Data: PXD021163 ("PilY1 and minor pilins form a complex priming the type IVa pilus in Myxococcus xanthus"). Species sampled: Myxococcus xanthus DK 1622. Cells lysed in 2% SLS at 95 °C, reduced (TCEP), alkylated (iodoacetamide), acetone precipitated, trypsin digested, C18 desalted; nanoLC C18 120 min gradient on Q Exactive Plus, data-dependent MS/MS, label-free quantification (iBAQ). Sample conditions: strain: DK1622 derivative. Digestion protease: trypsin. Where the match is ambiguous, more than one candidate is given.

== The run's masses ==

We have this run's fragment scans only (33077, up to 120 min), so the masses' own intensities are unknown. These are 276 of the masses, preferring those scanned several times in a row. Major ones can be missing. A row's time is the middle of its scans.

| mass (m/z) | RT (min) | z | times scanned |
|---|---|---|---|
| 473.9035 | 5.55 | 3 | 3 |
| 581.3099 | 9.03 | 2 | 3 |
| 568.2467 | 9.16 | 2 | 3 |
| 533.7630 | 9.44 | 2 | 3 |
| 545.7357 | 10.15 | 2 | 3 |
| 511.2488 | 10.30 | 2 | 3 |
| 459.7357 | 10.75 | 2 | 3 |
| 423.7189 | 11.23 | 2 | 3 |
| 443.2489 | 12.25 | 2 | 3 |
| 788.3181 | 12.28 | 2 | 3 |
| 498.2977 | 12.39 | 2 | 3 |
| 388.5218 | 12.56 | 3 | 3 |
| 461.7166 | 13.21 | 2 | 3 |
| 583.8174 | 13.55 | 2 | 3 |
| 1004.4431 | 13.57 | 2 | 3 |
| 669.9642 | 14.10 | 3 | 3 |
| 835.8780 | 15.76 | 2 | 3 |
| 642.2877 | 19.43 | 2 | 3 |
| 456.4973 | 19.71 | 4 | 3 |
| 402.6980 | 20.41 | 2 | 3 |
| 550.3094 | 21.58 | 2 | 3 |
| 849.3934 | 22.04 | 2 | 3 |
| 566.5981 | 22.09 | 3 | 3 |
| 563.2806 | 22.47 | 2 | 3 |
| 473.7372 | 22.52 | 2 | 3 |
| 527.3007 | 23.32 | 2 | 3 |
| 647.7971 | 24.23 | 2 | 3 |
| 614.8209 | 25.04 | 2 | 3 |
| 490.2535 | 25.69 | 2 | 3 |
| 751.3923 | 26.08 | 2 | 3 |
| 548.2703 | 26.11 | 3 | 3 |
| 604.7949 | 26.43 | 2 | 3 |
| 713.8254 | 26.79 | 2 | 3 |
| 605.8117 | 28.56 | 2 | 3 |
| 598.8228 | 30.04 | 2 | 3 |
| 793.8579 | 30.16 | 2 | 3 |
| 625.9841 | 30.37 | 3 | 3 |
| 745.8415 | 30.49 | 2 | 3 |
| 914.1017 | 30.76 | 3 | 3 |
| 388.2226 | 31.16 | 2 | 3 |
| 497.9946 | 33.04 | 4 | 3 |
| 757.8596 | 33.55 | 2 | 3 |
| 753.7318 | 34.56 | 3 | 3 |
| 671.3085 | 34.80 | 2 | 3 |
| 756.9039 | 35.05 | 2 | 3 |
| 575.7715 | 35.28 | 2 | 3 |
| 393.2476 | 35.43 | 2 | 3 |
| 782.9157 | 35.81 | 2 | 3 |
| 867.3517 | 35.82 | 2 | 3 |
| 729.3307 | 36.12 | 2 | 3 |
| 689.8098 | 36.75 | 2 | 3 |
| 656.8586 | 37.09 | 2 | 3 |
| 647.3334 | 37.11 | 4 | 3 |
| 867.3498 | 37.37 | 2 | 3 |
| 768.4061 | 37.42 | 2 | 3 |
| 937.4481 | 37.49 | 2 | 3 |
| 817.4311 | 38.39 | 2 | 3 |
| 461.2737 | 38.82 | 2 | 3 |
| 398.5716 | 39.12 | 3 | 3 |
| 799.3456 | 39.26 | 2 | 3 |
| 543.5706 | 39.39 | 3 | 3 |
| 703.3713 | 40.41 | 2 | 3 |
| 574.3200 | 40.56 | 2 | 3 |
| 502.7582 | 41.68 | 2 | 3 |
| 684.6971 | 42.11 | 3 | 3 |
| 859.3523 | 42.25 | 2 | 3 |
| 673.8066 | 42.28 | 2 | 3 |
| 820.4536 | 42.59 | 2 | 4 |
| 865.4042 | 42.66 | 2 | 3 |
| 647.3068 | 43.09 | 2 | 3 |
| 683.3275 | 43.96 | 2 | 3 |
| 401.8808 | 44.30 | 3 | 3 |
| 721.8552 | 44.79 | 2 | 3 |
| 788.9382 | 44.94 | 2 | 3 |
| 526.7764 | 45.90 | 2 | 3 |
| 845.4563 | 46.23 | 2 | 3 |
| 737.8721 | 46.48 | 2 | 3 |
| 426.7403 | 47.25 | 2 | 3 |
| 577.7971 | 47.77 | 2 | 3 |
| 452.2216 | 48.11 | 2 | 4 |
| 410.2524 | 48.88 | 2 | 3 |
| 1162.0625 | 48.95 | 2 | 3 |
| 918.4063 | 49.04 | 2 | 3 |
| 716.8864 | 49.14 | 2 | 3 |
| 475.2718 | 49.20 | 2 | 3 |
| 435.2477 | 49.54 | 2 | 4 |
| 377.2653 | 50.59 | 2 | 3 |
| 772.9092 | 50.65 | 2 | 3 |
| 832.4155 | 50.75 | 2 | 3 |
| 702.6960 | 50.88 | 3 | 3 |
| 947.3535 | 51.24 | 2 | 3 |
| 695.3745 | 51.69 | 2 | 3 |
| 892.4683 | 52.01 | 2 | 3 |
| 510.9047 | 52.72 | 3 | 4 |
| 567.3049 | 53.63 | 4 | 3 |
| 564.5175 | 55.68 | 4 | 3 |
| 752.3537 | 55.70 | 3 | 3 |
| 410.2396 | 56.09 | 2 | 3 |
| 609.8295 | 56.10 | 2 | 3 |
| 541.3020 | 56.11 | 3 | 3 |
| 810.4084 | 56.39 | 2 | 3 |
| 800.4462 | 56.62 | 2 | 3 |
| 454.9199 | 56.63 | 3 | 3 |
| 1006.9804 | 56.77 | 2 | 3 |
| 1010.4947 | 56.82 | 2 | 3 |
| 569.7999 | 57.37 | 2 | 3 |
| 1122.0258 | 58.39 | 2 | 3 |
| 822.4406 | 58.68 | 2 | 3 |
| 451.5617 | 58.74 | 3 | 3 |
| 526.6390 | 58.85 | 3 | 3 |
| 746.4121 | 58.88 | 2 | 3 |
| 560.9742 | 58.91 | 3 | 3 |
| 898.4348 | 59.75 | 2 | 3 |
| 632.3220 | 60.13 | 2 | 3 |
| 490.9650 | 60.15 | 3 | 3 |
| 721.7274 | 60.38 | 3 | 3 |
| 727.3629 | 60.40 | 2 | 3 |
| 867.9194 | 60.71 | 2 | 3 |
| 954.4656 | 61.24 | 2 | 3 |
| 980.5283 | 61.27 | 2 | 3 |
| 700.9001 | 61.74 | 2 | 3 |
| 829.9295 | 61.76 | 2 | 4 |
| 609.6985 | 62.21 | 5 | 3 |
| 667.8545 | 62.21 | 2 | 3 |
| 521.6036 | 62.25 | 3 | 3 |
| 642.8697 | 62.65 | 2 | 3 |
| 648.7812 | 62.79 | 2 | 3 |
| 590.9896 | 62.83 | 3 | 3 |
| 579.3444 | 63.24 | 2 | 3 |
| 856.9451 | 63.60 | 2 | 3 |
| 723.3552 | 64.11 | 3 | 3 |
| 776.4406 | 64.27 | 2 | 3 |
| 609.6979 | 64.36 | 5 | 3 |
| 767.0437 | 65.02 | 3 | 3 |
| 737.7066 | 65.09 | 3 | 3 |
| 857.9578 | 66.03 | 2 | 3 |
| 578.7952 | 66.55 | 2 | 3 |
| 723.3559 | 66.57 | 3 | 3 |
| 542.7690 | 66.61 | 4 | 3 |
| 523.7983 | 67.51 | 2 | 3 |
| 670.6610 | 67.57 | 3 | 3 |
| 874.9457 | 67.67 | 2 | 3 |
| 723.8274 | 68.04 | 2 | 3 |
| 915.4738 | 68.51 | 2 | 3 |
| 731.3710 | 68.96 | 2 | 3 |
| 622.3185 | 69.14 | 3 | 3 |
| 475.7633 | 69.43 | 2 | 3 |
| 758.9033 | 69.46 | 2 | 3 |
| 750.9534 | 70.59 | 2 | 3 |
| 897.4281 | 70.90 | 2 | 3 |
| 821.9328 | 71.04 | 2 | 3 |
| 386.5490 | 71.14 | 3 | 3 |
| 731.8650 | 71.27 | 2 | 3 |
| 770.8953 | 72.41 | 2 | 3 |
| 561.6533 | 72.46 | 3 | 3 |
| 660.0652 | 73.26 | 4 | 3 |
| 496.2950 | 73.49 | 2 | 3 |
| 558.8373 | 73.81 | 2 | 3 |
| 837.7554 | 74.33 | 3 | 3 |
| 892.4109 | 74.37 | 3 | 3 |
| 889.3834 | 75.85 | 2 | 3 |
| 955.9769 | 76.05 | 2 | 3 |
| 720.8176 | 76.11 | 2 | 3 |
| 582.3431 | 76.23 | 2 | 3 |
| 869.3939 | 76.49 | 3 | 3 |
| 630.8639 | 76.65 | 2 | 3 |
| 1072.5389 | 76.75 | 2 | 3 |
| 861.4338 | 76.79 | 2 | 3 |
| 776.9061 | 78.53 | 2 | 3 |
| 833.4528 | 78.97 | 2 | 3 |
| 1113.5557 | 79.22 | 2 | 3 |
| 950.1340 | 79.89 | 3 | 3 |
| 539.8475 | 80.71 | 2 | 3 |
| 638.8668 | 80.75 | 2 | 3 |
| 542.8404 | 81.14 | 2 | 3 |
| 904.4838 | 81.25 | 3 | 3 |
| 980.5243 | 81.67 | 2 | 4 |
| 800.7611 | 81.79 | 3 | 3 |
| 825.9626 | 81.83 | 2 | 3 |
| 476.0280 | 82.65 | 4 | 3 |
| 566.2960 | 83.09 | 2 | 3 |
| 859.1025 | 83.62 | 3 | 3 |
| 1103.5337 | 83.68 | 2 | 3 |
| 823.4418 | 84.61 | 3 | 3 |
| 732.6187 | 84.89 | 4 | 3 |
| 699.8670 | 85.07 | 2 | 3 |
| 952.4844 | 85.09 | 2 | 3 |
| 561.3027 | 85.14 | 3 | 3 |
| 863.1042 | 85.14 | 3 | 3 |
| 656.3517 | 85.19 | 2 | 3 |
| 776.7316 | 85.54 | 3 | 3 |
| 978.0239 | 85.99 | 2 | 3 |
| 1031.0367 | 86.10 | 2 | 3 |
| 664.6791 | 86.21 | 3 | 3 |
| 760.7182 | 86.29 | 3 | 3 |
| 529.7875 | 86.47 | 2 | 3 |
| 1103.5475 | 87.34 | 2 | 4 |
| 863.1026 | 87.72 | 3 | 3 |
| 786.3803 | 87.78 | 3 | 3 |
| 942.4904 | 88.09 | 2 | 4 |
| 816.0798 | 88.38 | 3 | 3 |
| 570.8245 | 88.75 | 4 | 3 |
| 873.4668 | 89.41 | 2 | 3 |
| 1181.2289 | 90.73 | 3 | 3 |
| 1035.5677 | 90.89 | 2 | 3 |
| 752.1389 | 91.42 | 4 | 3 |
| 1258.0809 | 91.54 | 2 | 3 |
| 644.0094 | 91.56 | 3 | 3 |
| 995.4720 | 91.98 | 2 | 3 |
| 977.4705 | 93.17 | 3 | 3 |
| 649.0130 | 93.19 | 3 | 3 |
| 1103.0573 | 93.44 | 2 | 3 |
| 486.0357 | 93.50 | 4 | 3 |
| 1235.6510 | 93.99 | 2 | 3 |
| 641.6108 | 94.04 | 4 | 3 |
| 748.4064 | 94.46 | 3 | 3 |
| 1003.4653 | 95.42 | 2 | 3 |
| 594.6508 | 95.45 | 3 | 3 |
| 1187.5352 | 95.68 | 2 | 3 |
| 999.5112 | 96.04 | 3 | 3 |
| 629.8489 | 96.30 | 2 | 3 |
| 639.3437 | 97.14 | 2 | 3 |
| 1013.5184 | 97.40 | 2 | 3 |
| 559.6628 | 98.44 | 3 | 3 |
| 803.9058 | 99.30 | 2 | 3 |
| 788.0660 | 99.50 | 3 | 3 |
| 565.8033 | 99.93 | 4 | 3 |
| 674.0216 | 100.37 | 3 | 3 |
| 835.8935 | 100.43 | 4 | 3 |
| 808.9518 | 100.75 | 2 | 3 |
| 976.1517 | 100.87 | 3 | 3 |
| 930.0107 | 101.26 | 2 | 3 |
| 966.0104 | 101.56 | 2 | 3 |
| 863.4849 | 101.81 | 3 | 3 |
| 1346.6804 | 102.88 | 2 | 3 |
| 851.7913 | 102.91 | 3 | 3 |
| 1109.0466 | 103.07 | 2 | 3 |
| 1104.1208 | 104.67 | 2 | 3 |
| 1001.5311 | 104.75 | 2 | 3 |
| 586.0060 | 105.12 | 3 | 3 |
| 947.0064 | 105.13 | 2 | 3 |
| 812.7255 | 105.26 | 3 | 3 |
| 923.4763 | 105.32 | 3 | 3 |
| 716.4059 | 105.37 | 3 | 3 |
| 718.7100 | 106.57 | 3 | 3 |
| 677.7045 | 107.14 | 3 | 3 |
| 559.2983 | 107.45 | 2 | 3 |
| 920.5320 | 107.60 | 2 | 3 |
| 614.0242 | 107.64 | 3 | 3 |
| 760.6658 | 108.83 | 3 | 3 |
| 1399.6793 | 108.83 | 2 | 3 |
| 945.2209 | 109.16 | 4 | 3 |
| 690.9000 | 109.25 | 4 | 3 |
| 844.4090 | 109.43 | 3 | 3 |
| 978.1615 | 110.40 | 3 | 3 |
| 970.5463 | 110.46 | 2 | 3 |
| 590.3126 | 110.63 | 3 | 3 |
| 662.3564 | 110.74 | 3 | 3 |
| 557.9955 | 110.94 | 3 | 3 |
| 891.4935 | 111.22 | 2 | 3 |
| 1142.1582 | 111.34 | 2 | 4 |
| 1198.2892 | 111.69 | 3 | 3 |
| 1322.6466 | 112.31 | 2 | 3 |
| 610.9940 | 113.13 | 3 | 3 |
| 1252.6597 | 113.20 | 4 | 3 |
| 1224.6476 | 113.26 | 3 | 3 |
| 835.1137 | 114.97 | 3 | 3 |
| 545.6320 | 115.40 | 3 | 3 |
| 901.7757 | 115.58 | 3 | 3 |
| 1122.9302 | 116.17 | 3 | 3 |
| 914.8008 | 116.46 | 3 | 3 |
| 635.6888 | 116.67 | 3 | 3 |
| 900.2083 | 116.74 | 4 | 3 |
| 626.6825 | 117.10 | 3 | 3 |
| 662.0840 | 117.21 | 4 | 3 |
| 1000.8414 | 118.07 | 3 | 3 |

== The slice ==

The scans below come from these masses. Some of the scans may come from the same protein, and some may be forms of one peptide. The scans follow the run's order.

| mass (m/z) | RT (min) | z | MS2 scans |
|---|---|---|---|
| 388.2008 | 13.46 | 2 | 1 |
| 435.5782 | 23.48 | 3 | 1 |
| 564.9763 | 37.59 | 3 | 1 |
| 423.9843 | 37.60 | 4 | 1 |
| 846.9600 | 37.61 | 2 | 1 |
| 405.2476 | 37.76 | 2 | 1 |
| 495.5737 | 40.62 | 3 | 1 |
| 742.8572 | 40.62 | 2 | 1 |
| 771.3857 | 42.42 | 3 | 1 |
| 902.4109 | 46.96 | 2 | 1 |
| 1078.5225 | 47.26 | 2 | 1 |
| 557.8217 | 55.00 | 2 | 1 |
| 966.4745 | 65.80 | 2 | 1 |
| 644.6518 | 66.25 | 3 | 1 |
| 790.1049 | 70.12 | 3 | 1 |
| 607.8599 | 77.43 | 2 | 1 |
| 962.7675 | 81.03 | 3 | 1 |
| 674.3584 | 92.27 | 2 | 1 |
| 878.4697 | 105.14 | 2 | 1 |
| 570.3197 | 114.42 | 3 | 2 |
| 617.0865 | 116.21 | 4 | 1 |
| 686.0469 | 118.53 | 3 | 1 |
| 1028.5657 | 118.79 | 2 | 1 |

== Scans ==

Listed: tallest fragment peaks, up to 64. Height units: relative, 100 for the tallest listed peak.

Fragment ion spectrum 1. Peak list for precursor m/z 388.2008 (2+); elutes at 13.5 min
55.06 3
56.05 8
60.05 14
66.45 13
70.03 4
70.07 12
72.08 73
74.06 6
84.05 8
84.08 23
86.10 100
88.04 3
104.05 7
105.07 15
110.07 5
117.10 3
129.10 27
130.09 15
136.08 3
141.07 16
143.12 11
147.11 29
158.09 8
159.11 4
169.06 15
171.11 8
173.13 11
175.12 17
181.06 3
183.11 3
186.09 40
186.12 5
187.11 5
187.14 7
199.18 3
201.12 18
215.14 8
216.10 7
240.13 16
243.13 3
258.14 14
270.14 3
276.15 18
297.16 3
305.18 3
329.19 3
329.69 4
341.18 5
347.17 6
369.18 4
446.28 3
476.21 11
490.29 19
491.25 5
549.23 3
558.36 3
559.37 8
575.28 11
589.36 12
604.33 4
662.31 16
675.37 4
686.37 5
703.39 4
Peak assignments: 175.12 y1; 347.17 y3; 476.21 y4; 575.28 y5; 662.31 y6; 201.12 b2; 158.09 y1-17; 183.11 b2-18; 173.13 a2; 60.05 imm. S; 72.08 imm. V; 84.05 imm. E-18; 86.10 imm. L/I; 88.04 imm. D
Best match: LSVEGDR - 0.99
From: Non-ribosomal peptide synthase/polyketide synthase (MXAN_4299, Q1D4E9)

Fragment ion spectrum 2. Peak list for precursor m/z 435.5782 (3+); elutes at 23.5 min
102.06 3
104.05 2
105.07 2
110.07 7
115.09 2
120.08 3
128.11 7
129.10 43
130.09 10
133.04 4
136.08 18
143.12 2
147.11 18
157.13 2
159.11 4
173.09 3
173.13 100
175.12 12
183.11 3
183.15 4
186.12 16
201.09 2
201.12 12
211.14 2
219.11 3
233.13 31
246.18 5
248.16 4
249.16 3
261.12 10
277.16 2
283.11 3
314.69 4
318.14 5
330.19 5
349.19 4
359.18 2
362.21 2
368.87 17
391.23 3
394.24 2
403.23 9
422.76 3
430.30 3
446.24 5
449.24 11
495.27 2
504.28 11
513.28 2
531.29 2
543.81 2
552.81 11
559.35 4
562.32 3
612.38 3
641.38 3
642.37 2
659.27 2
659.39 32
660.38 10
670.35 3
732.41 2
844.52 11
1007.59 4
Peak assignments: 147.11 y1; 248.16 y2; 449.24 y4; 562.32 y5; 330.19 y6^2; 504.28 y9^2; 552.81 y10^2; 368.87 y10^3; 201.12 b2; 129.10 y1-18; 130.09 y1-17; 173.09 y3-17^2; 495.27 y9-18^2; 183.11 b2-18; 173.13 a2; 183.15 int. IP-28; 186.12 int. GK; 211.14 int. IP; 233.13 int. PY-28; 261.12 int. PY; 318.14 int. PYG; 349.19 int. YGK; 446.24 int. PYGK; 136.08 imm. Y
Best match: SIPYGKPISNTK - 0.99
From: Non-ribosomal peptide synthase/polyketide synthase (MXAN_4299, Q1D4E9)

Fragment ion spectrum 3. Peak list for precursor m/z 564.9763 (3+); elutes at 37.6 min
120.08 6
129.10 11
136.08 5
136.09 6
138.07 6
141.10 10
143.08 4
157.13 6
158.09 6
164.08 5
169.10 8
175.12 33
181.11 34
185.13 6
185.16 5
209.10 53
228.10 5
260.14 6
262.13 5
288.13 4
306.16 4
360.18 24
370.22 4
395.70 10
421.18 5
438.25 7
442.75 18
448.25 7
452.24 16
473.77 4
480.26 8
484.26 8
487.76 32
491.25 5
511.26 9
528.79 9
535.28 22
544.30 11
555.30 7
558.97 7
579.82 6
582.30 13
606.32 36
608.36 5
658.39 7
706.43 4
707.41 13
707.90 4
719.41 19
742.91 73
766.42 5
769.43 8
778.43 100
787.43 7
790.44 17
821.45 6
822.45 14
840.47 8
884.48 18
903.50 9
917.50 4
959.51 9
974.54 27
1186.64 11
Peak assignments: 175.12 y1; 448.25 y4; 535.28 y5; 606.32 y6; 719.41 y7; 790.44 y8; 1186.64 y12; 742.91 y15^2; 778.43 y16^2; 209.10 b2; 360.18 b7^2; 395.70 b8^2; 452.24 b9^2; 487.76 b10^2; 544.30 b11^2; 579.82 b12^2; 158.09 y1-17; 769.43 y16-18^2; 262.13 b3-18; 181.11 a2; 558.97 precursor-18^3; 157.13 int. AL-28; 185.13 int. AL; 370.22 int. AAAR
Best match: HAAARPDALALASSSVR - 0.99
From: Non-ribosomal peptide synthase/polyketide synthase (MXAN_4299, Q1D4E9)

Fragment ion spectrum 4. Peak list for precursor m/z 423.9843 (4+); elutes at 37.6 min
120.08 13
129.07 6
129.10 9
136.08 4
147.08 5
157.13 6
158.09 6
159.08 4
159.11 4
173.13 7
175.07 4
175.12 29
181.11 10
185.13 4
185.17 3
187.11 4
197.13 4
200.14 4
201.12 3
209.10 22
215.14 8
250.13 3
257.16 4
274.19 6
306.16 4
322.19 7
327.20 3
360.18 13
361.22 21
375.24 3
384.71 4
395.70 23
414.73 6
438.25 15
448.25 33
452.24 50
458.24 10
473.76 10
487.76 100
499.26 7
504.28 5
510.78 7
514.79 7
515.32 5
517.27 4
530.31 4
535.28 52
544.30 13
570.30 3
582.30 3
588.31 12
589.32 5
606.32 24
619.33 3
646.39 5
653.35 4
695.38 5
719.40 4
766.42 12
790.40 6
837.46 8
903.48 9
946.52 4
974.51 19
Same neutral mass as scan 3, at another charge and at about the same time. Recurring here: scan 3's b9^2, b10^2, b11^2, y1, y4, y5, y6 and y7.
Peak assignments: 175.12 y1; 274.19 y2; 361.22 y3; 448.25 y4; 535.28 y5; 606.32 y6; 719.40 y7; 209.10 b2; 360.18 b7^2; 790.40 b8; 395.70 b8^2; 903.48 b9; 452.24 b9^2; 974.51 b10; 487.76 b10^2; 544.30 b11^2; 158.09 y1-17; 257.16 y2-17; 517.27 y5-18; 588.31 y6-18; 181.11 a2; 946.52 a10; 147.08 int. SS-28; 157.13 int. AL-28; 159.08 int. AS; 159.11 int. SV-28; 175.07 int. SS; 185.13 int. AL; 187.11 int. SV
Best match: HAAARPDALALASSSVR - 0.99
From: Non-ribosomal peptide synthase/polyketide synthase (MXAN_4299, Q1D4E9)

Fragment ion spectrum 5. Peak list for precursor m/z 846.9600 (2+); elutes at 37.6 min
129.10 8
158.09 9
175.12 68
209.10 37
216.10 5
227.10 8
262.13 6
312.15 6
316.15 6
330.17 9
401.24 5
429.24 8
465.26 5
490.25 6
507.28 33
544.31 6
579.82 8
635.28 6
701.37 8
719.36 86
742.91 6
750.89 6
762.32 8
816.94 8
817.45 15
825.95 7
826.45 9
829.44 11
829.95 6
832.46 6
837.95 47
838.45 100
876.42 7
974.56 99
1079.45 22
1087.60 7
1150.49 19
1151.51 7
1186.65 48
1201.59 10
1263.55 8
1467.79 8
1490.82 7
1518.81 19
The same neutral mass as scan 3, at another charge and at about the same time. Shared peaks include scan 3's b2, b11^2, b12^2, y1, y12 and y15^2.
Peak assignments: 175.12 y1; 974.56 y10; 1186.65 y12; 742.91 y15^2; 209.10 b2; 507.28 b5; 719.36 b7; 1087.60 b11; 544.31 b11^2; 579.82 b12^2; 1518.81 b16; 158.09 y1-17; 1467.79 y15-17; 262.13 b3-18; 490.25 b5-17; 701.37 b15-18^2; 750.89 b16-18^2; 837.95 precursor-18^2; 838.45 precursor-17^2
Best match: HAAARPDALALASSSVR - 0.90
From: Non-ribosomal peptide synthase/polyketide synthase (MXAN_4299, Q1D4E9)
Apparently also in the isolation window: LTDVLAGC[Carbamidomethyl]GAEQTSGGR/2 at m/z 846.40, with 330.17 b3; 429.24 b4; 1079.45 y11; 1150.49 y12

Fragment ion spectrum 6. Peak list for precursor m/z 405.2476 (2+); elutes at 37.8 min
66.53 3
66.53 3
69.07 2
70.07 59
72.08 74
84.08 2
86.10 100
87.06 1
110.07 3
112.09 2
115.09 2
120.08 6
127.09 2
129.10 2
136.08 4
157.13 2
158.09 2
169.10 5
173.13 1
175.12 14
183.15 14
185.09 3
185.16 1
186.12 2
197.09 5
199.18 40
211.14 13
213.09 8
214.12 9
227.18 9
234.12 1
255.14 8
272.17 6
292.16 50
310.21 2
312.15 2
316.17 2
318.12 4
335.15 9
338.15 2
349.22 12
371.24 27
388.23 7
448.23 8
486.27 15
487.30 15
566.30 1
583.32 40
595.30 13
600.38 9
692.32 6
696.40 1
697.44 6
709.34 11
Peak assignments: 175.12 y1; 272.17 y2; 371.24 y3; 486.27 y4; 583.32 y5; 292.16 y5^2; 696.40 y6; 227.18 b2; 158.09 y1-17; 255.14 y2-17; 566.30 y5-17; 199.18 a2; 185.09 int. PD-28; 213.09 int. PD; 312.15 int. PDV; 70.07 imm. P; 72.08 imm. V; 86.10 imm. L/I; 112.09 imm. R-17
Best match: ILPDVPR - 0.99
From: Non-ribosomal peptide synthase/polyketide synthase (MXAN_4299, Q1D4E9)
Apparently also in the isolation window: IPLVAAAR/2 at m/z 405.76, with 211.14 b2; 388.23 y4; 487.30 y5; 600.38 y6; 697.44 y7

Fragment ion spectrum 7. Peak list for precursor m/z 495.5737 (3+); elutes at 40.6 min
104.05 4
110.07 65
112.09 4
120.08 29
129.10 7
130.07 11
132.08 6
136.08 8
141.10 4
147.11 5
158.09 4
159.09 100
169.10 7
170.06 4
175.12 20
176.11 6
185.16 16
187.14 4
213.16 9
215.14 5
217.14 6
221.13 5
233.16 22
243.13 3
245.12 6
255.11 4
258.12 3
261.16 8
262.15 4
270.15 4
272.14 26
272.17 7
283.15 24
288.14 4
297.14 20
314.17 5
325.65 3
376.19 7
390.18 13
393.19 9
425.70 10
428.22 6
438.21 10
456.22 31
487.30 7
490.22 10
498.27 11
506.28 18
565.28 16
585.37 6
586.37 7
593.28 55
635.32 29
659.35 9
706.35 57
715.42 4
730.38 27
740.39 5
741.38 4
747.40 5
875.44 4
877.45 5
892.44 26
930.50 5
Peak assignments: 175.12 y1; 262.15 y2; 393.19 y3; 506.28 y4; 635.32 y5; 706.35 y6; 892.44 y7; 272.14 b2; 456.22 b4; 593.28 b5; 297.14 b5^2; 390.18 b6^2; 425.70 b7^2; 490.22 b8^2; 158.09 y1-17; 245.12 y2-17; 255.11 b2-17; 438.21 b4-18; 288.14 b5-18^2; 428.22 a4; 565.28 a5; 215.14 int. EL-28; 243.13 int. EL; 258.12 int. WA; 314.17 int. AEL; 104.05 imm. M; 110.07 imm. H; 112.09 imm. R-17; 159.09 imm. W
Best match: RDPSHWAELMSR - 0.99
From: Non-ribosomal peptide synthase/polyketide synthase (MXAN_4299, Q1D4E9)

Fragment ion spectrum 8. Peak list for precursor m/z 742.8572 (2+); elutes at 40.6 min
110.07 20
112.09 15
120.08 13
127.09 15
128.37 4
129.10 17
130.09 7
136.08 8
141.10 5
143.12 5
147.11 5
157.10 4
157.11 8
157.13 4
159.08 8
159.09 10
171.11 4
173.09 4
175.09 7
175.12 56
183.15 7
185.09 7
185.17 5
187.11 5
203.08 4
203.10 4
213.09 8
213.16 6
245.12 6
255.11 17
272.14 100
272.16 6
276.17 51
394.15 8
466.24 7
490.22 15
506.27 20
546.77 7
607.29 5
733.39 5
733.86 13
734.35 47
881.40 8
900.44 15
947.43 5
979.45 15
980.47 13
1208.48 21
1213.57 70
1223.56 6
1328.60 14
Same neutral mass as scan 7, at another charge and at about the same time. Recurring here: that scan's b2, b8^2, y1 and y4.
Peak assignments: 175.12 y1; 506.27 y4; 1213.57 y10; 607.29 y10^2; 1328.60 y11; 272.14 b2; 979.45 b8; 490.22 b8^2; 546.77 b9^2; 1223.56 b10; 157.11 y1-18; 245.12 y2-17; 255.11 b2-17; 733.86 precursor-18^2; 734.35 precursor-17^2; 157.10 int. PS-28; 185.09 int. PS; 213.09 int. DP; 110.07 imm. H; 112.09 imm. R-17; 159.09 imm. W
Best match: RDPSHWAELMSR - 0.99
From: Non-ribosomal peptide synthase/polyketide synthase (MXAN_4299, Q1D4E9)

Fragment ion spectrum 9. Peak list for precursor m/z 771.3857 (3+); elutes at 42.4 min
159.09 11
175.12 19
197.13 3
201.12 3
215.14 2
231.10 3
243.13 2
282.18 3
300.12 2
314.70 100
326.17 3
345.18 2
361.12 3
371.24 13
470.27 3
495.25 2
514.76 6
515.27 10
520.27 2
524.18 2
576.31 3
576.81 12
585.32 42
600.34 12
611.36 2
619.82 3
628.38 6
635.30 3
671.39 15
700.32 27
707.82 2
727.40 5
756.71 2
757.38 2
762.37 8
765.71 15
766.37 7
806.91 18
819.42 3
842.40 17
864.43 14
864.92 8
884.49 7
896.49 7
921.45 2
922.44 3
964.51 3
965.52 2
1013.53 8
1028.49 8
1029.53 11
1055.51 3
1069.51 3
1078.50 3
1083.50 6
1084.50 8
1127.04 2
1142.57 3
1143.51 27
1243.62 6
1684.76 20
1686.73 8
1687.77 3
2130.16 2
Peak assignments: 175.12 y1; 371.24 y3; 628.38 y5; 314.70 y5^2; 585.32 y10^2; 806.91 y14^2; 864.43 y15^2; 1078.50 y19^2; 470.27 b4; 700.32 b6; 842.40 b8; 1028.49 b9; 1143.51 b10; 1684.76 b15; 1069.51 b19^2; 611.36 y5-17; 896.49 y8-17; 576.31 y10-18^2; 576.81 y10-17^2; 765.71 precursor-17^3; 197.13 int. PV; 159.09 imm. W
Best match: RLAEDDAAWDQQGLDTRPVR - 0.99
From: Non-ribosomal peptide synthase/polyketide synthase (MXAN_4299, Q1D4E9)

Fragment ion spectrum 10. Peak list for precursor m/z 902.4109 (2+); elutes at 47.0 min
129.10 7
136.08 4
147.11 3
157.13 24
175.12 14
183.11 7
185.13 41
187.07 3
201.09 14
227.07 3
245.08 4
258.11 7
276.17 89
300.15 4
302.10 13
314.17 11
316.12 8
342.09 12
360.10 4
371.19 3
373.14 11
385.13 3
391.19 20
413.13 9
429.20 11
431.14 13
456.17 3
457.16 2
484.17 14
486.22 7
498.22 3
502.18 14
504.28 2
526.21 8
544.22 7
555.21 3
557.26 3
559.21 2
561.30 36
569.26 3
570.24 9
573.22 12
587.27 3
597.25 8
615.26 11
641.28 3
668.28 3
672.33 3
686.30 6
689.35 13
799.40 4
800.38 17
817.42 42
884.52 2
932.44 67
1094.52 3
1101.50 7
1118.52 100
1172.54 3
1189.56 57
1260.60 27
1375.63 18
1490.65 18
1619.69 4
Peak assignments: 175.12 y1; 276.17 y2; 391.19 y3; 504.28 y4; 561.30 y5; 689.35 y6; 817.42 y7; 932.44 y8; 1118.52 y9; 1189.56 y10; 1260.60 y11; 1375.63 y12; 1490.65 y13; 1619.69 y14; 185.13 b2; 314.17 b3; 429.20 b4; 544.22 b5; 615.26 b6; 686.30 b7; 672.33 y6-17; 799.40 y7-18; 800.38 y7-17; 1101.50 y9-17; 1172.54 y10-17; 526.21 b5-18; 597.25 b6-18; 157.13 a2; 587.27 a6; 187.07 int. DA; 201.09 int. AE; 227.07 int. ED-18; 245.08 int. ED; 258.11 int. DAA; 302.10 int. DDA; 316.12 int. AED; 342.09 int. EDD-18; 360.10 int. EDD; 373.14 int. DDAA; 431.14 int. AEDD
Best match: LAEDDAAWDQQGLDTR - 0.99
From: Non-ribosomal peptide synthase/polyketide synthase (MXAN_4299, Q1D4E9)

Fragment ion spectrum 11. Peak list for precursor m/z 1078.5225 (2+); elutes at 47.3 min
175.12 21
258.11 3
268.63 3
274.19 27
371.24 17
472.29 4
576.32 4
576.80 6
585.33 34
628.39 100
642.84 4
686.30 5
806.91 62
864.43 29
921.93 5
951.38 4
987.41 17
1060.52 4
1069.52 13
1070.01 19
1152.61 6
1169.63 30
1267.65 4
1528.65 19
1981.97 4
Against scan 9, this peptide measures about 156.10 Da lighter. Shared peaks include scan 9's y1, y3, y5, y10^2, y14^2 and y15^2. Moved by the same mass: scan 9's b8 to 686.30 (b7 here), b10 to 987.41 (b9 here), b15 to 1528.65 (b14 here).
Peak assignments: 175.12 y1; 274.19 y2; 371.24 y3; 628.39 y5; 1169.63 y10; 585.33 y10^2; 642.84 y11^2; 806.91 y14^2; 864.43 y15^2; 921.93 y16^2; 686.30 b7; 987.41 b9; 1528.65 b14; 1152.61 y10-17; 576.32 y10-18^2; 576.80 y10-17^2; 1267.65 y11-17; 1069.52 precursor-18^2; 1070.01 precursor-17^2; 258.11 int. DAA
Best match: LAEDDAAWDQQGLDTRPVR - 0.99
From: Non-ribosomal peptide synthase/polyketide synthase (MXAN_4299, Q1D4E9)

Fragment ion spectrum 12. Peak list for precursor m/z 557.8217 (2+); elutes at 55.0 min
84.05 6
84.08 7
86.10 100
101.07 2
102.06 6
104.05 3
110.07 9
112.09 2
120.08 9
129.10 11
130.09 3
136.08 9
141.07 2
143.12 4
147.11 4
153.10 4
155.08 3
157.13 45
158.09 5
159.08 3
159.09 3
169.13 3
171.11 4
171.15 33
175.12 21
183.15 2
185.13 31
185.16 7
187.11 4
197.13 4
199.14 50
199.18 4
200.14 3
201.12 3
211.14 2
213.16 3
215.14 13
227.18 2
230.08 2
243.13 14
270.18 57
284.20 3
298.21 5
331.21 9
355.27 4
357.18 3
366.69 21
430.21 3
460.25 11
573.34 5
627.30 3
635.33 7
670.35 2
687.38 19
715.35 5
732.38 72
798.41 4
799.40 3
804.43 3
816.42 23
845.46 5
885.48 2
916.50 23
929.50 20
Peak assignments: 175.12 y1; 635.33 y5; 732.38 y6; 366.69 y6^2; 845.46 y7; 916.50 y8; 199.14 b2; 270.18 b3; 158.09 y1-17; 715.35 y6-17; 171.15 a2; 143.12 int. VA-28; 155.08 int. PG; 157.13 int. AL-28; 171.11 int. VA; 183.15 int. LP-28; 185.13 int. AL; 211.14 int. LP; 284.20 int. VAL; 430.21 int. PGFQ; 84.05 imm. Q-17; 86.10 imm. L/I; 101.07 imm. Q; 112.09 imm. R-17; 120.08 imm. F
Best match: VVALPGFQQR - 0.99
From: Non-ribosomal peptide synthase/polyketide synthase (MXAN_4299, Q1D4E9)

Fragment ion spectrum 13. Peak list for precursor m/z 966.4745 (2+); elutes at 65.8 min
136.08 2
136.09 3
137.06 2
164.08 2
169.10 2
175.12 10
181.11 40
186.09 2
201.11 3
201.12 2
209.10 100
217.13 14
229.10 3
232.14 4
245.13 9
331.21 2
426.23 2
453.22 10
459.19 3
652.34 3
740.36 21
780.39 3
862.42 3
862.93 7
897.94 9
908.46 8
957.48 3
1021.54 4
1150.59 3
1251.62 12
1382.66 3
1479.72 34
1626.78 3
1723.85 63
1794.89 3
Peak assignments: 175.12 y1; 232.14 y2; 331.21 y3; 652.34 y6; 780.39 y7; 908.46 y8; 1021.54 y9; 1150.59 y10; 1251.62 y11; 1382.66 y12; 1479.72 y13; 740.36 y13^2; 1626.78 y14; 1723.85 y15; 862.42 y15^2; 1794.89 y16; 897.94 y16^2; 209.10 b2; 453.22 b4; 181.11 a2; 957.48 precursor-18^2; 169.10 int. AP; 201.11 int. PM-28; 217.13 int. PF-28; 229.10 int. PM; 245.13 int. PF; 459.19 int. PMTE; 136.08 imm. Y
Best match: HAPFPMTEIQQAYSVGR - 0.99
From: Non-ribosomal peptide synthase/polyketide synthase (MXAN_4299, Q1D4E9)

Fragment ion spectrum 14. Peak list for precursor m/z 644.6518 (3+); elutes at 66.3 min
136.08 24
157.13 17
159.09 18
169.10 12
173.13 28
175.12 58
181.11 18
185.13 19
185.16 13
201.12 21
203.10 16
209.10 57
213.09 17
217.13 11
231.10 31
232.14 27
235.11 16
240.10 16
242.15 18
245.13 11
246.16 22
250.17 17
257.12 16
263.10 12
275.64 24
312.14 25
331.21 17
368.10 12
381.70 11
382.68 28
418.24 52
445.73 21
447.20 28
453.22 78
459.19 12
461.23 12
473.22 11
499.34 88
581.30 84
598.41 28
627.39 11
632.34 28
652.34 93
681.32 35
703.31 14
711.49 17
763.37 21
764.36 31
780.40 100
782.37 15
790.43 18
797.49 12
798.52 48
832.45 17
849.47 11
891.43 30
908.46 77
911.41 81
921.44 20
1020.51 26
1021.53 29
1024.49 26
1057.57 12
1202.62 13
The same neutral mass as scan 13, in a different charge state and at about the same time. The peaks in common include scan 13's b4, y1, y2, y3, y6, y7, y8 and y9.
Peak assignments: 175.12 y1; 232.14 y2; 331.21 y3; 418.24 y4; 581.30 y5; 652.34 y6; 780.40 y7; 908.46 y8; 1021.53 y9; 209.10 b2; 453.22 b4; 275.64 b5^2; 681.32 b6; 782.37 b7; 911.41 b8; 1024.49 b9; 763.37 y7-17; 381.70 y7-18^2; 891.43 y8-17; 445.73 y8-18^2; 764.36 b7-18; 382.68 b7-18^2; 447.20 b8-18^2; 181.11 a2; 169.10 int. AP; 203.10 int. TE-28; 213.09 int. TE-18; 217.13 int. PF-28; 231.10 int. TE; 235.11 int. AY; 242.15 int. IQ; 245.13 int. PF; 257.12 int. QQ; 459.19 int. PMTE; 473.22 int. PFPM; 703.31 int. PFPMTE; 136.08 imm. Y
Best match: HAPFPMTEIQQAYSVGR - 0.99
From: Non-ribosomal peptide synthase/polyketide synthase (MXAN_4299, Q1D4E9)
Apparently also in the isolation window: LAEAGHQVDVLSLVPVKR/3 at m/z 644.37, with 185.13 b2; 499.34 y4; 598.41 y5; 711.49 y6; 798.52 y7; 921.44 b9; 1020.51 b10

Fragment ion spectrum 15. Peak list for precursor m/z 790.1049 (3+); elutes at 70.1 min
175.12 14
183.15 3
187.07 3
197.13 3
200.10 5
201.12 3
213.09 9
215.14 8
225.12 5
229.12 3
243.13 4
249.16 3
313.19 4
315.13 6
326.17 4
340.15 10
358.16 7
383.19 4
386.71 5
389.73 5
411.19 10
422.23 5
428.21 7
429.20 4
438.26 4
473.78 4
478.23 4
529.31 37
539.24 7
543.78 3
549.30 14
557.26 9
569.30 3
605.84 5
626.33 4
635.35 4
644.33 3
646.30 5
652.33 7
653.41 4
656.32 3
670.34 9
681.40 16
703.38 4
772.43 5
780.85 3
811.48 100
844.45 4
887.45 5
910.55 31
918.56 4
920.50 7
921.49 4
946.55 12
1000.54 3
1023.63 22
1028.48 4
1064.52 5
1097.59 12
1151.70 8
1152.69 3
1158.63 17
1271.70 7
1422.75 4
Peak assignments: 175.12 y1; 529.31 y5; 644.33 y6; 772.43 y7; 887.45 y8; 1000.54 y9; 1097.59 y10; 549.30 y10^2; 605.84 y11^2; 1422.75 y13; 844.45 y16^2; 681.40 b6; 389.73 b7^2; 438.26 b8^2; 946.55 b9; 473.78 b9^2; 1158.63 b11; 1271.70 b12; 920.50 b17^2; 626.33 y6-18; 653.41 a6; 326.17 int. PDL; 478.23 int. PPAPD; 569.30 int. PLDKD
Best match: SRLPNLPPAPDLPLDKDPGSLR - 0.99
From: Non-ribosomal peptide synthase/polyketide synthase (MXAN_4299, Q1D4E9)
Apparently also in the isolation window: ELDAQLVPLQQAVR/2 at m/z 790.44, with 243.13 b2; 358.16 b3; 429.20 b4; 557.26 b5; 670.34 b6; 811.48 y7; 910.55 y8; 1023.63 y9

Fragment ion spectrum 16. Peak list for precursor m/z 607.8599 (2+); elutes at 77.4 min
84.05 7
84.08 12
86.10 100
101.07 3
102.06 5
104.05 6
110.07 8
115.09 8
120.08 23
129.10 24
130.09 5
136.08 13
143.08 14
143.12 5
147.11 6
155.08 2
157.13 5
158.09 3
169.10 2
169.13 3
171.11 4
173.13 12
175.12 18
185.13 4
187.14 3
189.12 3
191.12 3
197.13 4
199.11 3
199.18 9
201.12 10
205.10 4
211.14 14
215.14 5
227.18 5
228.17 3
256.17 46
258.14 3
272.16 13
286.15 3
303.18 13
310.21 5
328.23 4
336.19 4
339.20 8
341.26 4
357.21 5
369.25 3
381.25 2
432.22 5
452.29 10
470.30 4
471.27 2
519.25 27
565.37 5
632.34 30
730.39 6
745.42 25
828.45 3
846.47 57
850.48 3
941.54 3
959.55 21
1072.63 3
Peak assignments: 175.12 y1; 303.18 y2; 432.22 y3; 519.25 y4; 632.34 y5; 745.42 y6; 846.47 y7; 959.55 y8; 1072.63 y9; 143.08 b2; 256.17 b3; 369.25 b4; 470.30 b5; 158.09 y1-17; 286.15 y2-17; 828.45 y7-18; 941.54 y8-18; 471.27 y8-18^2; 452.29 b5-18; 565.37 b6-18; 115.09 a2; 228.17 a3; 341.26 a4; 157.13 int. AL-28; 173.13 int. LS-28; 185.13 int. AL; 187.14 int. LT-28; 197.13 int. LT-18; 199.18 int. LL-28; 201.12 int. LS; 215.14 int. LT; 227.18 int. LL; 310.21 int. LLT-18; 328.23 int. LLT; 84.05 imm. E-18; 86.10 imm. L/I; 101.07 imm. Q; 102.06 imm. E
Best match: AALLTLLSEQR - 0.99
From: Non-ribosomal peptide synthase/polyketide synthase (MXAN_4299, Q1D4E9)

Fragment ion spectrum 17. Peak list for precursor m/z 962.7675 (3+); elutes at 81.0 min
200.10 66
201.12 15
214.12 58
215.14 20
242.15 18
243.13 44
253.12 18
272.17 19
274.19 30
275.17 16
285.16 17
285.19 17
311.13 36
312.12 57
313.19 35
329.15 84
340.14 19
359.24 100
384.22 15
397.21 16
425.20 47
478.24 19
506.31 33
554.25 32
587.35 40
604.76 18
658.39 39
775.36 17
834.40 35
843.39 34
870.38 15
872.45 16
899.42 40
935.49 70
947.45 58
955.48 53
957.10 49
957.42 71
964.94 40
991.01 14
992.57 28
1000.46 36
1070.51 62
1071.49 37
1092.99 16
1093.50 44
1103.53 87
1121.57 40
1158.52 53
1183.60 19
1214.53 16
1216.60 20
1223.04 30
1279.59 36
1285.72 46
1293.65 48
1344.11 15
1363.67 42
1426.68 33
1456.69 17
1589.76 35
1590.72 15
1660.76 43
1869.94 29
Peak assignments: 359.24 y3; 587.35 y5; 658.39 y6; 955.48 y8; 478.24 y8^2; 1070.51 y9; 1183.60 y10; 1426.68 y12; 1589.76 y13; 1660.76 y14; 899.42 y15^2; 964.94 y16^2; 1000.46 y17^2; 1092.99 y19^2; 1158.52 y20^2; 1223.04 y21^2; 1279.59 y22^2; 1344.11 y23^2; 200.10 b2; 329.15 b3; 1214.53 y21-17^2; 311.13 b3-18; 312.12 b3-17; 425.20 b4-17; 554.25 b5-17; 870.38 b8-17; 604.76 b11-18^2; 957.42 b17-18^2; 957.10 precursor-17^3; 215.14 int. EL-28; 243.13 int. EL; 340.14 int. AMH
Best match: QAELEMNAAMHAYNEIDC[Carbamidomethyl]HALDLAR - 0.99
From: Non-ribosomal peptide synthase/polyketide synthase (MXAN_4299, Q1D4E9)

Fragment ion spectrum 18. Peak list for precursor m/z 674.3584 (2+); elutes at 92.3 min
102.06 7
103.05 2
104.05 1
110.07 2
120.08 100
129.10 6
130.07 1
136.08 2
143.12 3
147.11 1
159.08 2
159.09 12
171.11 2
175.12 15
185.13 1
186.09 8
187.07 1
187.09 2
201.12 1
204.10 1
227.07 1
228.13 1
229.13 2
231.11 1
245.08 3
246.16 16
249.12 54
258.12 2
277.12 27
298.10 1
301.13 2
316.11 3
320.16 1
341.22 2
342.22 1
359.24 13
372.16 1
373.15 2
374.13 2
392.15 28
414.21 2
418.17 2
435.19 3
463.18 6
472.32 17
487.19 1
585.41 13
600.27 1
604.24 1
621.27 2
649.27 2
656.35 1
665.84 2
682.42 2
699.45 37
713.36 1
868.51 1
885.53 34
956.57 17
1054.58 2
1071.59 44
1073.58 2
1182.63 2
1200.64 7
Peak assignments: 175.12 y1; 246.16 y2; 359.24 y3; 472.32 y4; 585.41 y5; 699.45 y6; 885.53 y7; 956.57 y8; 1071.59 y9; 1200.64 y10; 277.12 b2; 392.15 b3; 463.18 b4; 649.27 b5; 229.13 y2-17; 342.22 y3-17; 682.42 y6-17; 868.51 y7-17; 1054.58 y9-17; 1182.63 y10-18; 374.13 b3-18; 249.12 a2; 435.19 a4; 621.27 a5; 665.84 precursor-17^2; 159.08 int. DA-28; 185.13 int. IA; 187.07 int. DA; 227.07 int. ED-18; 228.13 int. NL; 245.08 int. ED; 258.12 int. AW; 298.10 int. EDA-18; 301.13 int. WN; 316.11 int. EDA; 341.22 int. NLL; 372.16 int. AWN; 373.15 int. DAW; 414.21 int. WNL; 487.19 int. DAWN; 102.06 imm. E; 120.08 imm. F; 159.09 imm. W
Best match: FEDAWNLLIAR - 0.99
From: Non-ribosomal peptide synthase/polyketide synthase (MXAN_4299, Q1D4E9)

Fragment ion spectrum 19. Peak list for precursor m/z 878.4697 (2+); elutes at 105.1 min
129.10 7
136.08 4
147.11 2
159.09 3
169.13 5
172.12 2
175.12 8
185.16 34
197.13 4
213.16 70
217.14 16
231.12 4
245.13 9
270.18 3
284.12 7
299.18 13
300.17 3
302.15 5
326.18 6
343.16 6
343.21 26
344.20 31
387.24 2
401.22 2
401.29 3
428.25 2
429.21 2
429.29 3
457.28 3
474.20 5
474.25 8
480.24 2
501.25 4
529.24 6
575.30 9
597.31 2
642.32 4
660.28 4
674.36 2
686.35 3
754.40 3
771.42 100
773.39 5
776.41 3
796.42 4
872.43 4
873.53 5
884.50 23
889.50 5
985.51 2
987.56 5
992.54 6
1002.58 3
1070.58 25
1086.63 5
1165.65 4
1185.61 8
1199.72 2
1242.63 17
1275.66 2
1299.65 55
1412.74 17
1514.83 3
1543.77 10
Peak assignments: 175.12 y1; 343.21 y3; 474.25 y4; 575.30 y5; 674.36 y6; 771.42 y7; 884.50 y8; 1070.58 y9; 1185.61 y10; 1242.63 y11; 1299.65 y12; 1412.74 y13; 1543.77 y14; 213.16 b2; 344.20 b3; 457.28 b4; 686.35 b7; 872.43 b8; 985.51 b9; 754.40 y7-17; 185.16 a2; 429.29 a4; 169.13 int. PV-28; 197.13 int. PV; 217.14 int. ML-28; 231.12 int. VM; 245.13 int. ML; 302.15 int. MLG; 343.16 int. LGGD; 401.22 int. VMLG; 597.31 int. PVTMPA; 159.09 imm. W
Best match: LVMLGGDWLPVTMPAR - 0.99
From: Non-ribosomal peptide synthase/polyketide synthase (MXAN_4299, Q1D4E9)
Apparently also in the isolation window: KLADEIVNPIFDLIR/2 at m/z 878.50, with 401.29 y3; 428.25 b4; 987.56 y8; 1086.63 y9; 1199.72 y10; 1514.83 y13

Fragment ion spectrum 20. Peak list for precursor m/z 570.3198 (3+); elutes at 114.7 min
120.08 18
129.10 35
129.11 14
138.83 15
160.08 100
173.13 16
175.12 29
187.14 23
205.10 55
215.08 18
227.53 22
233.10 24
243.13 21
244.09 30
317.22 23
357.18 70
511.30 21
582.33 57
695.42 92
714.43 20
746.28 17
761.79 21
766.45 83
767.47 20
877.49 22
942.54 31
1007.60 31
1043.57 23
Peak assignments: 317.22 y3; 511.30 y5; 582.33 y6; 695.42 y7; 766.45 y8; 1007.60 y10; 233.10 b2; 129.10 y1-18; 877.49 y9-17; 215.08 b2-18; 205.10 a2; 243.13 int. EL; 244.09 int. NE; 357.18 int. LNE
Best match: MTLNELLQALAGHGIK - 0.90
From: Non-ribosomal peptide synthase/polyketide synthase (MXAN_4299, Q1D4E9)

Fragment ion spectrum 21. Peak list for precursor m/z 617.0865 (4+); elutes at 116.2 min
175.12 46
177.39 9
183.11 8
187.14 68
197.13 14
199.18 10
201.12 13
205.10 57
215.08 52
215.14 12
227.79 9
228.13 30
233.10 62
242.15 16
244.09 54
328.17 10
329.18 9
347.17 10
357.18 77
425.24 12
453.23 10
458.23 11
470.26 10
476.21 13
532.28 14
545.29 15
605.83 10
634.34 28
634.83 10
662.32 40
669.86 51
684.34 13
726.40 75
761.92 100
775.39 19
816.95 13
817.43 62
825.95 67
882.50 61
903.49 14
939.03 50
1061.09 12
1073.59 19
Against scan 1, this peptide measures about 1689.93 Da heavier. Shared peaks include scan 1's y1, y3, y4 and y6.
Peak assignments: 175.12 y1; 347.17 y3; 476.21 y4; 662.32 y6; 775.39 y7; 903.49 y8; 1073.59 y10; 605.83 y11^2; 634.34 y12^2; 669.86 y13^2; 726.40 y14^2; 761.92 y15^2; 825.95 y16^2; 882.50 y17^2; 939.03 y18^2; 233.10 b2; 816.95 y16-18^2; 817.43 y16-17^2; 215.08 b2-18; 328.17 b3-18; 684.34 b6-18; 205.10 a2; 183.11 int. LS-18; 187.14 int. TL-28; 197.13 int. TL-18; 201.12 int. LS; 215.14 int. TL; 228.13 int. LN; 242.15 int. LQ; 244.09 int. NE; 329.18 int. TLN; 357.18 int. LNE; 470.26 int. LNEL
Best match: MTLNELLQALAGHGIKLSVEGDR - 0.99
From: Non-ribosomal peptide synthase/polyketide synthase (MXAN_4299, Q1D4E9)

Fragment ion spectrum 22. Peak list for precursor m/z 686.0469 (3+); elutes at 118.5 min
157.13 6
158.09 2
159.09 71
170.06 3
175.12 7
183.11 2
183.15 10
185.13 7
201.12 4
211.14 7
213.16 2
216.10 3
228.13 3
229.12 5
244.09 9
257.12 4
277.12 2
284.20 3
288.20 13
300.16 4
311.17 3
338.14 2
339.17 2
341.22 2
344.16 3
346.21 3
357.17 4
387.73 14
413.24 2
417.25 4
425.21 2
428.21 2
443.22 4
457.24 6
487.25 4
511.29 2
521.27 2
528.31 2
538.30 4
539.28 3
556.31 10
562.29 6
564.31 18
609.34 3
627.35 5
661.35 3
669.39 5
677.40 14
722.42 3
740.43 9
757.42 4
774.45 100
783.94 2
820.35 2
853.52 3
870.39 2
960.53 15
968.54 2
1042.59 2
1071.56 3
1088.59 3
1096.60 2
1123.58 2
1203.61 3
Peak assignments: 175.12 y1; 288.20 y2; 417.25 y3; 564.31 y4; 677.40 y5; 774.45 y6; 387.73 y6^2; 960.53 y7; 1088.59 y8; 1203.61 y9; 201.12 b2; 457.24 b4; 556.31 b5; 669.39 b6; 740.43 b7; 853.52 b8; 968.54 b9; 1096.60 b10; 158.09 y1-17; 757.42 y6-17; 1071.56 y8-17; 183.11 b2-18; 311.17 b3-18; 538.30 b5-18; 539.28 b5-17; 722.42 b7-18; 528.31 a5; 157.13 int. LA-28; 183.15 int. PL-28; 185.13 int. LA; 211.14 int. PL; 213.16 int. VL; 216.10 int. SQ; 228.13 int. QV; 229.12 int. LD; 244.09 int. DQ; 257.12 int. QQ; 277.12 int. FE; 284.20 int. VLA; 300.16 int. ALD; 341.22 int. QVL; 344.16 int. SQQ; 357.17 int. LDQ; 413.24 int. LALD; 428.21 int. ALDQ; 443.22 int. SQQV; 487.25 int. PLFE; 159.09 imm. W
Best match: LSQQVLALDQWPLFELR - 0.99
From: Non-ribosomal peptide synthase/polyketide synthase (MXAN_4299, Q1D4E9)

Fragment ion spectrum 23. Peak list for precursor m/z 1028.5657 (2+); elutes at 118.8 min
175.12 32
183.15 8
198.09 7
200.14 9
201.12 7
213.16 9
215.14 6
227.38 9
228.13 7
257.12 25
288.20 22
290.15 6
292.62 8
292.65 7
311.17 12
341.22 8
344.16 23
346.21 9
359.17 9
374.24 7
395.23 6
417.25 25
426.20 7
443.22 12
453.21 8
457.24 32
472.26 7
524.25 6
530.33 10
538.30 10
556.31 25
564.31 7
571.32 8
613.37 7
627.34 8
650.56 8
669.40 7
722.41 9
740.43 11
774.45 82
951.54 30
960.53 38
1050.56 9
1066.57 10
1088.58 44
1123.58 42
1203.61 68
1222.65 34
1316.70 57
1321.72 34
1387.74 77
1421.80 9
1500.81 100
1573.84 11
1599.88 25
Same neutral mass as scan 22, at another charge and at about the same time. Recurring here: that scan's y1, y2, y3, y4, y6, y7, y8 and y9.
Peak assignments: 175.12 y1; 288.20 y2; 417.25 y3; 564.31 y4; 774.45 y6; 960.53 y7; 1088.58 y8; 1203.61 y9; 1316.70 y10; 1387.74 y11; 1500.81 y12; 1599.88 y13; 201.12 b2; 457.24 b4; 556.31 b5; 669.40 b6; 740.43 b7; 311.17 b3-18; 538.30 b5-18; 200.14 int. QV-28; 213.16 int. VL; 228.13 int. QV; 257.12 int. QQ; 341.22 int. QVL; 344.16 int. SQQ; 443.22 int. SQQV
Best match: LSQQVLALDQWPLFELR - 0.99
From: Non-ribosomal peptide synthase/polyketide synthase (MXAN_4299, Q1D4E9)

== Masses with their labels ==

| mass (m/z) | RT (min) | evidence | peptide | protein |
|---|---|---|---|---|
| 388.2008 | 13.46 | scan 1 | LSVEGDR | Non-ribosomal peptide synthase/polyketide synthase (Q1D4E9) |
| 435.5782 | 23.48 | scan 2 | SIPYGKPISNTK | Non-ribosomal peptide synthase/polyketide synthase (Q1D4E9) |
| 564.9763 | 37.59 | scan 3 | HAAARPDALALASSSVR | Non-ribosomal peptide synthase/polyketide synthase (Q1D4E9) |
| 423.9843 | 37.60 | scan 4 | HAAARPDALALASSSVR | Non-ribosomal peptide synthase/polyketide synthase (Q1D4E9) |
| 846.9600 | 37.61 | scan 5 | HAAARPDALALASSSVR | Non-ribosomal peptide synthase/polyketide synthase (Q1D4E9) |
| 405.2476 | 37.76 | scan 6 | ILPDVPR | Non-ribosomal peptide synthase/polyketide synthase (Q1D4E9) |
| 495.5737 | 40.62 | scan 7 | RDPSHWAELMSR | Non-ribosomal peptide synthase/polyketide synthase (Q1D4E9) |
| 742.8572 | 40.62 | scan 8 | RDPSHWAELMSR | Non-ribosomal peptide synthase/polyketide synthase (Q1D4E9) |
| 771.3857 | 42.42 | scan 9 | RLAEDDAAWDQQGLDTRPVR | Non-ribosomal peptide synthase/polyketide synthase (Q1D4E9) |
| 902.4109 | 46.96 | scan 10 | LAEDDAAWDQQGLDTR | Non-ribosomal peptide synthase/polyketide synthase (Q1D4E9) |
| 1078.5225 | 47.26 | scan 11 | LAEDDAAWDQQGLDTRPVR | Non-ribosomal peptide synthase/polyketide synthase (Q1D4E9) |
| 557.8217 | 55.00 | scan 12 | VVALPGFQQR | Non-ribosomal peptide synthase/polyketide synthase (Q1D4E9) |
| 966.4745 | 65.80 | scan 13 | HAPFPMTEIQQAYSVGR | Non-ribosomal peptide synthase/polyketide synthase (Q1D4E9) |
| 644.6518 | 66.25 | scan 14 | HAPFPMTEIQQAYSVGR | Non-ribosomal peptide synthase/polyketide synthase (Q1D4E9) |
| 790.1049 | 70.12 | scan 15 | SRLPNLPPAPDLPLDKDPGSLR | Non-ribosomal peptide synthase/polyketide synthase (Q1D4E9) |
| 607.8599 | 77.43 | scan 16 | AALLTLLSEQR | Non-ribosomal peptide synthase/polyketide synthase (Q1D4E9) |
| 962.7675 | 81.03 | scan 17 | QAELEMNAAMHAYNEIDC[Carbamidomethyl]HALDLAR | Non-ribosomal peptide synthase/polyketide synthase (Q1D4E9) |
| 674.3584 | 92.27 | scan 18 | FEDAWNLLIAR | Non-ribosomal peptide synthase/polyketide synthase (Q1D4E9) |
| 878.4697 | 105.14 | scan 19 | LVMLGGDWLPVTMPAR | Non-ribosomal peptide synthase/polyketide synthase (Q1D4E9) |
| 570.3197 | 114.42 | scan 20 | MTLNELLQALAGHGIK | Non-ribosomal peptide synthase/polyketide synthase (Q1D4E9) |
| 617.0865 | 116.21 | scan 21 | MTLNELLQALAGHGIKLSVEGDR | Non-ribosomal peptide synthase/polyketide synthase (Q1D4E9) |
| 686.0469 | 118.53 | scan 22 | LSQQVLALDQWPLFELR | Non-ribosomal peptide synthase/polyketide synthase (Q1D4E9) |
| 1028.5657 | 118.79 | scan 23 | LSQQVLALDQWPLFELR | Non-ribosomal peptide synthase/polyketide synthase (Q1D4E9) |

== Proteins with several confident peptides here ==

- Scans 1, 2, 3, 4, 5, 6, 7, 8, 9, 10, 11, 12, 13, 14, 15, 16, 17, 18, 19, 20, 21, 22 and 23: 18 peptides of Non-ribosomal peptide synthase/polyketide synthase (MXAN_4299, Q1D4E9). These scans cover residues 1-23, 46-56, 74-126, 132-148, 175-191, 267-288, 500-519, 546-562, 756-767, 800-815 and 852-863 of its 2973 residues.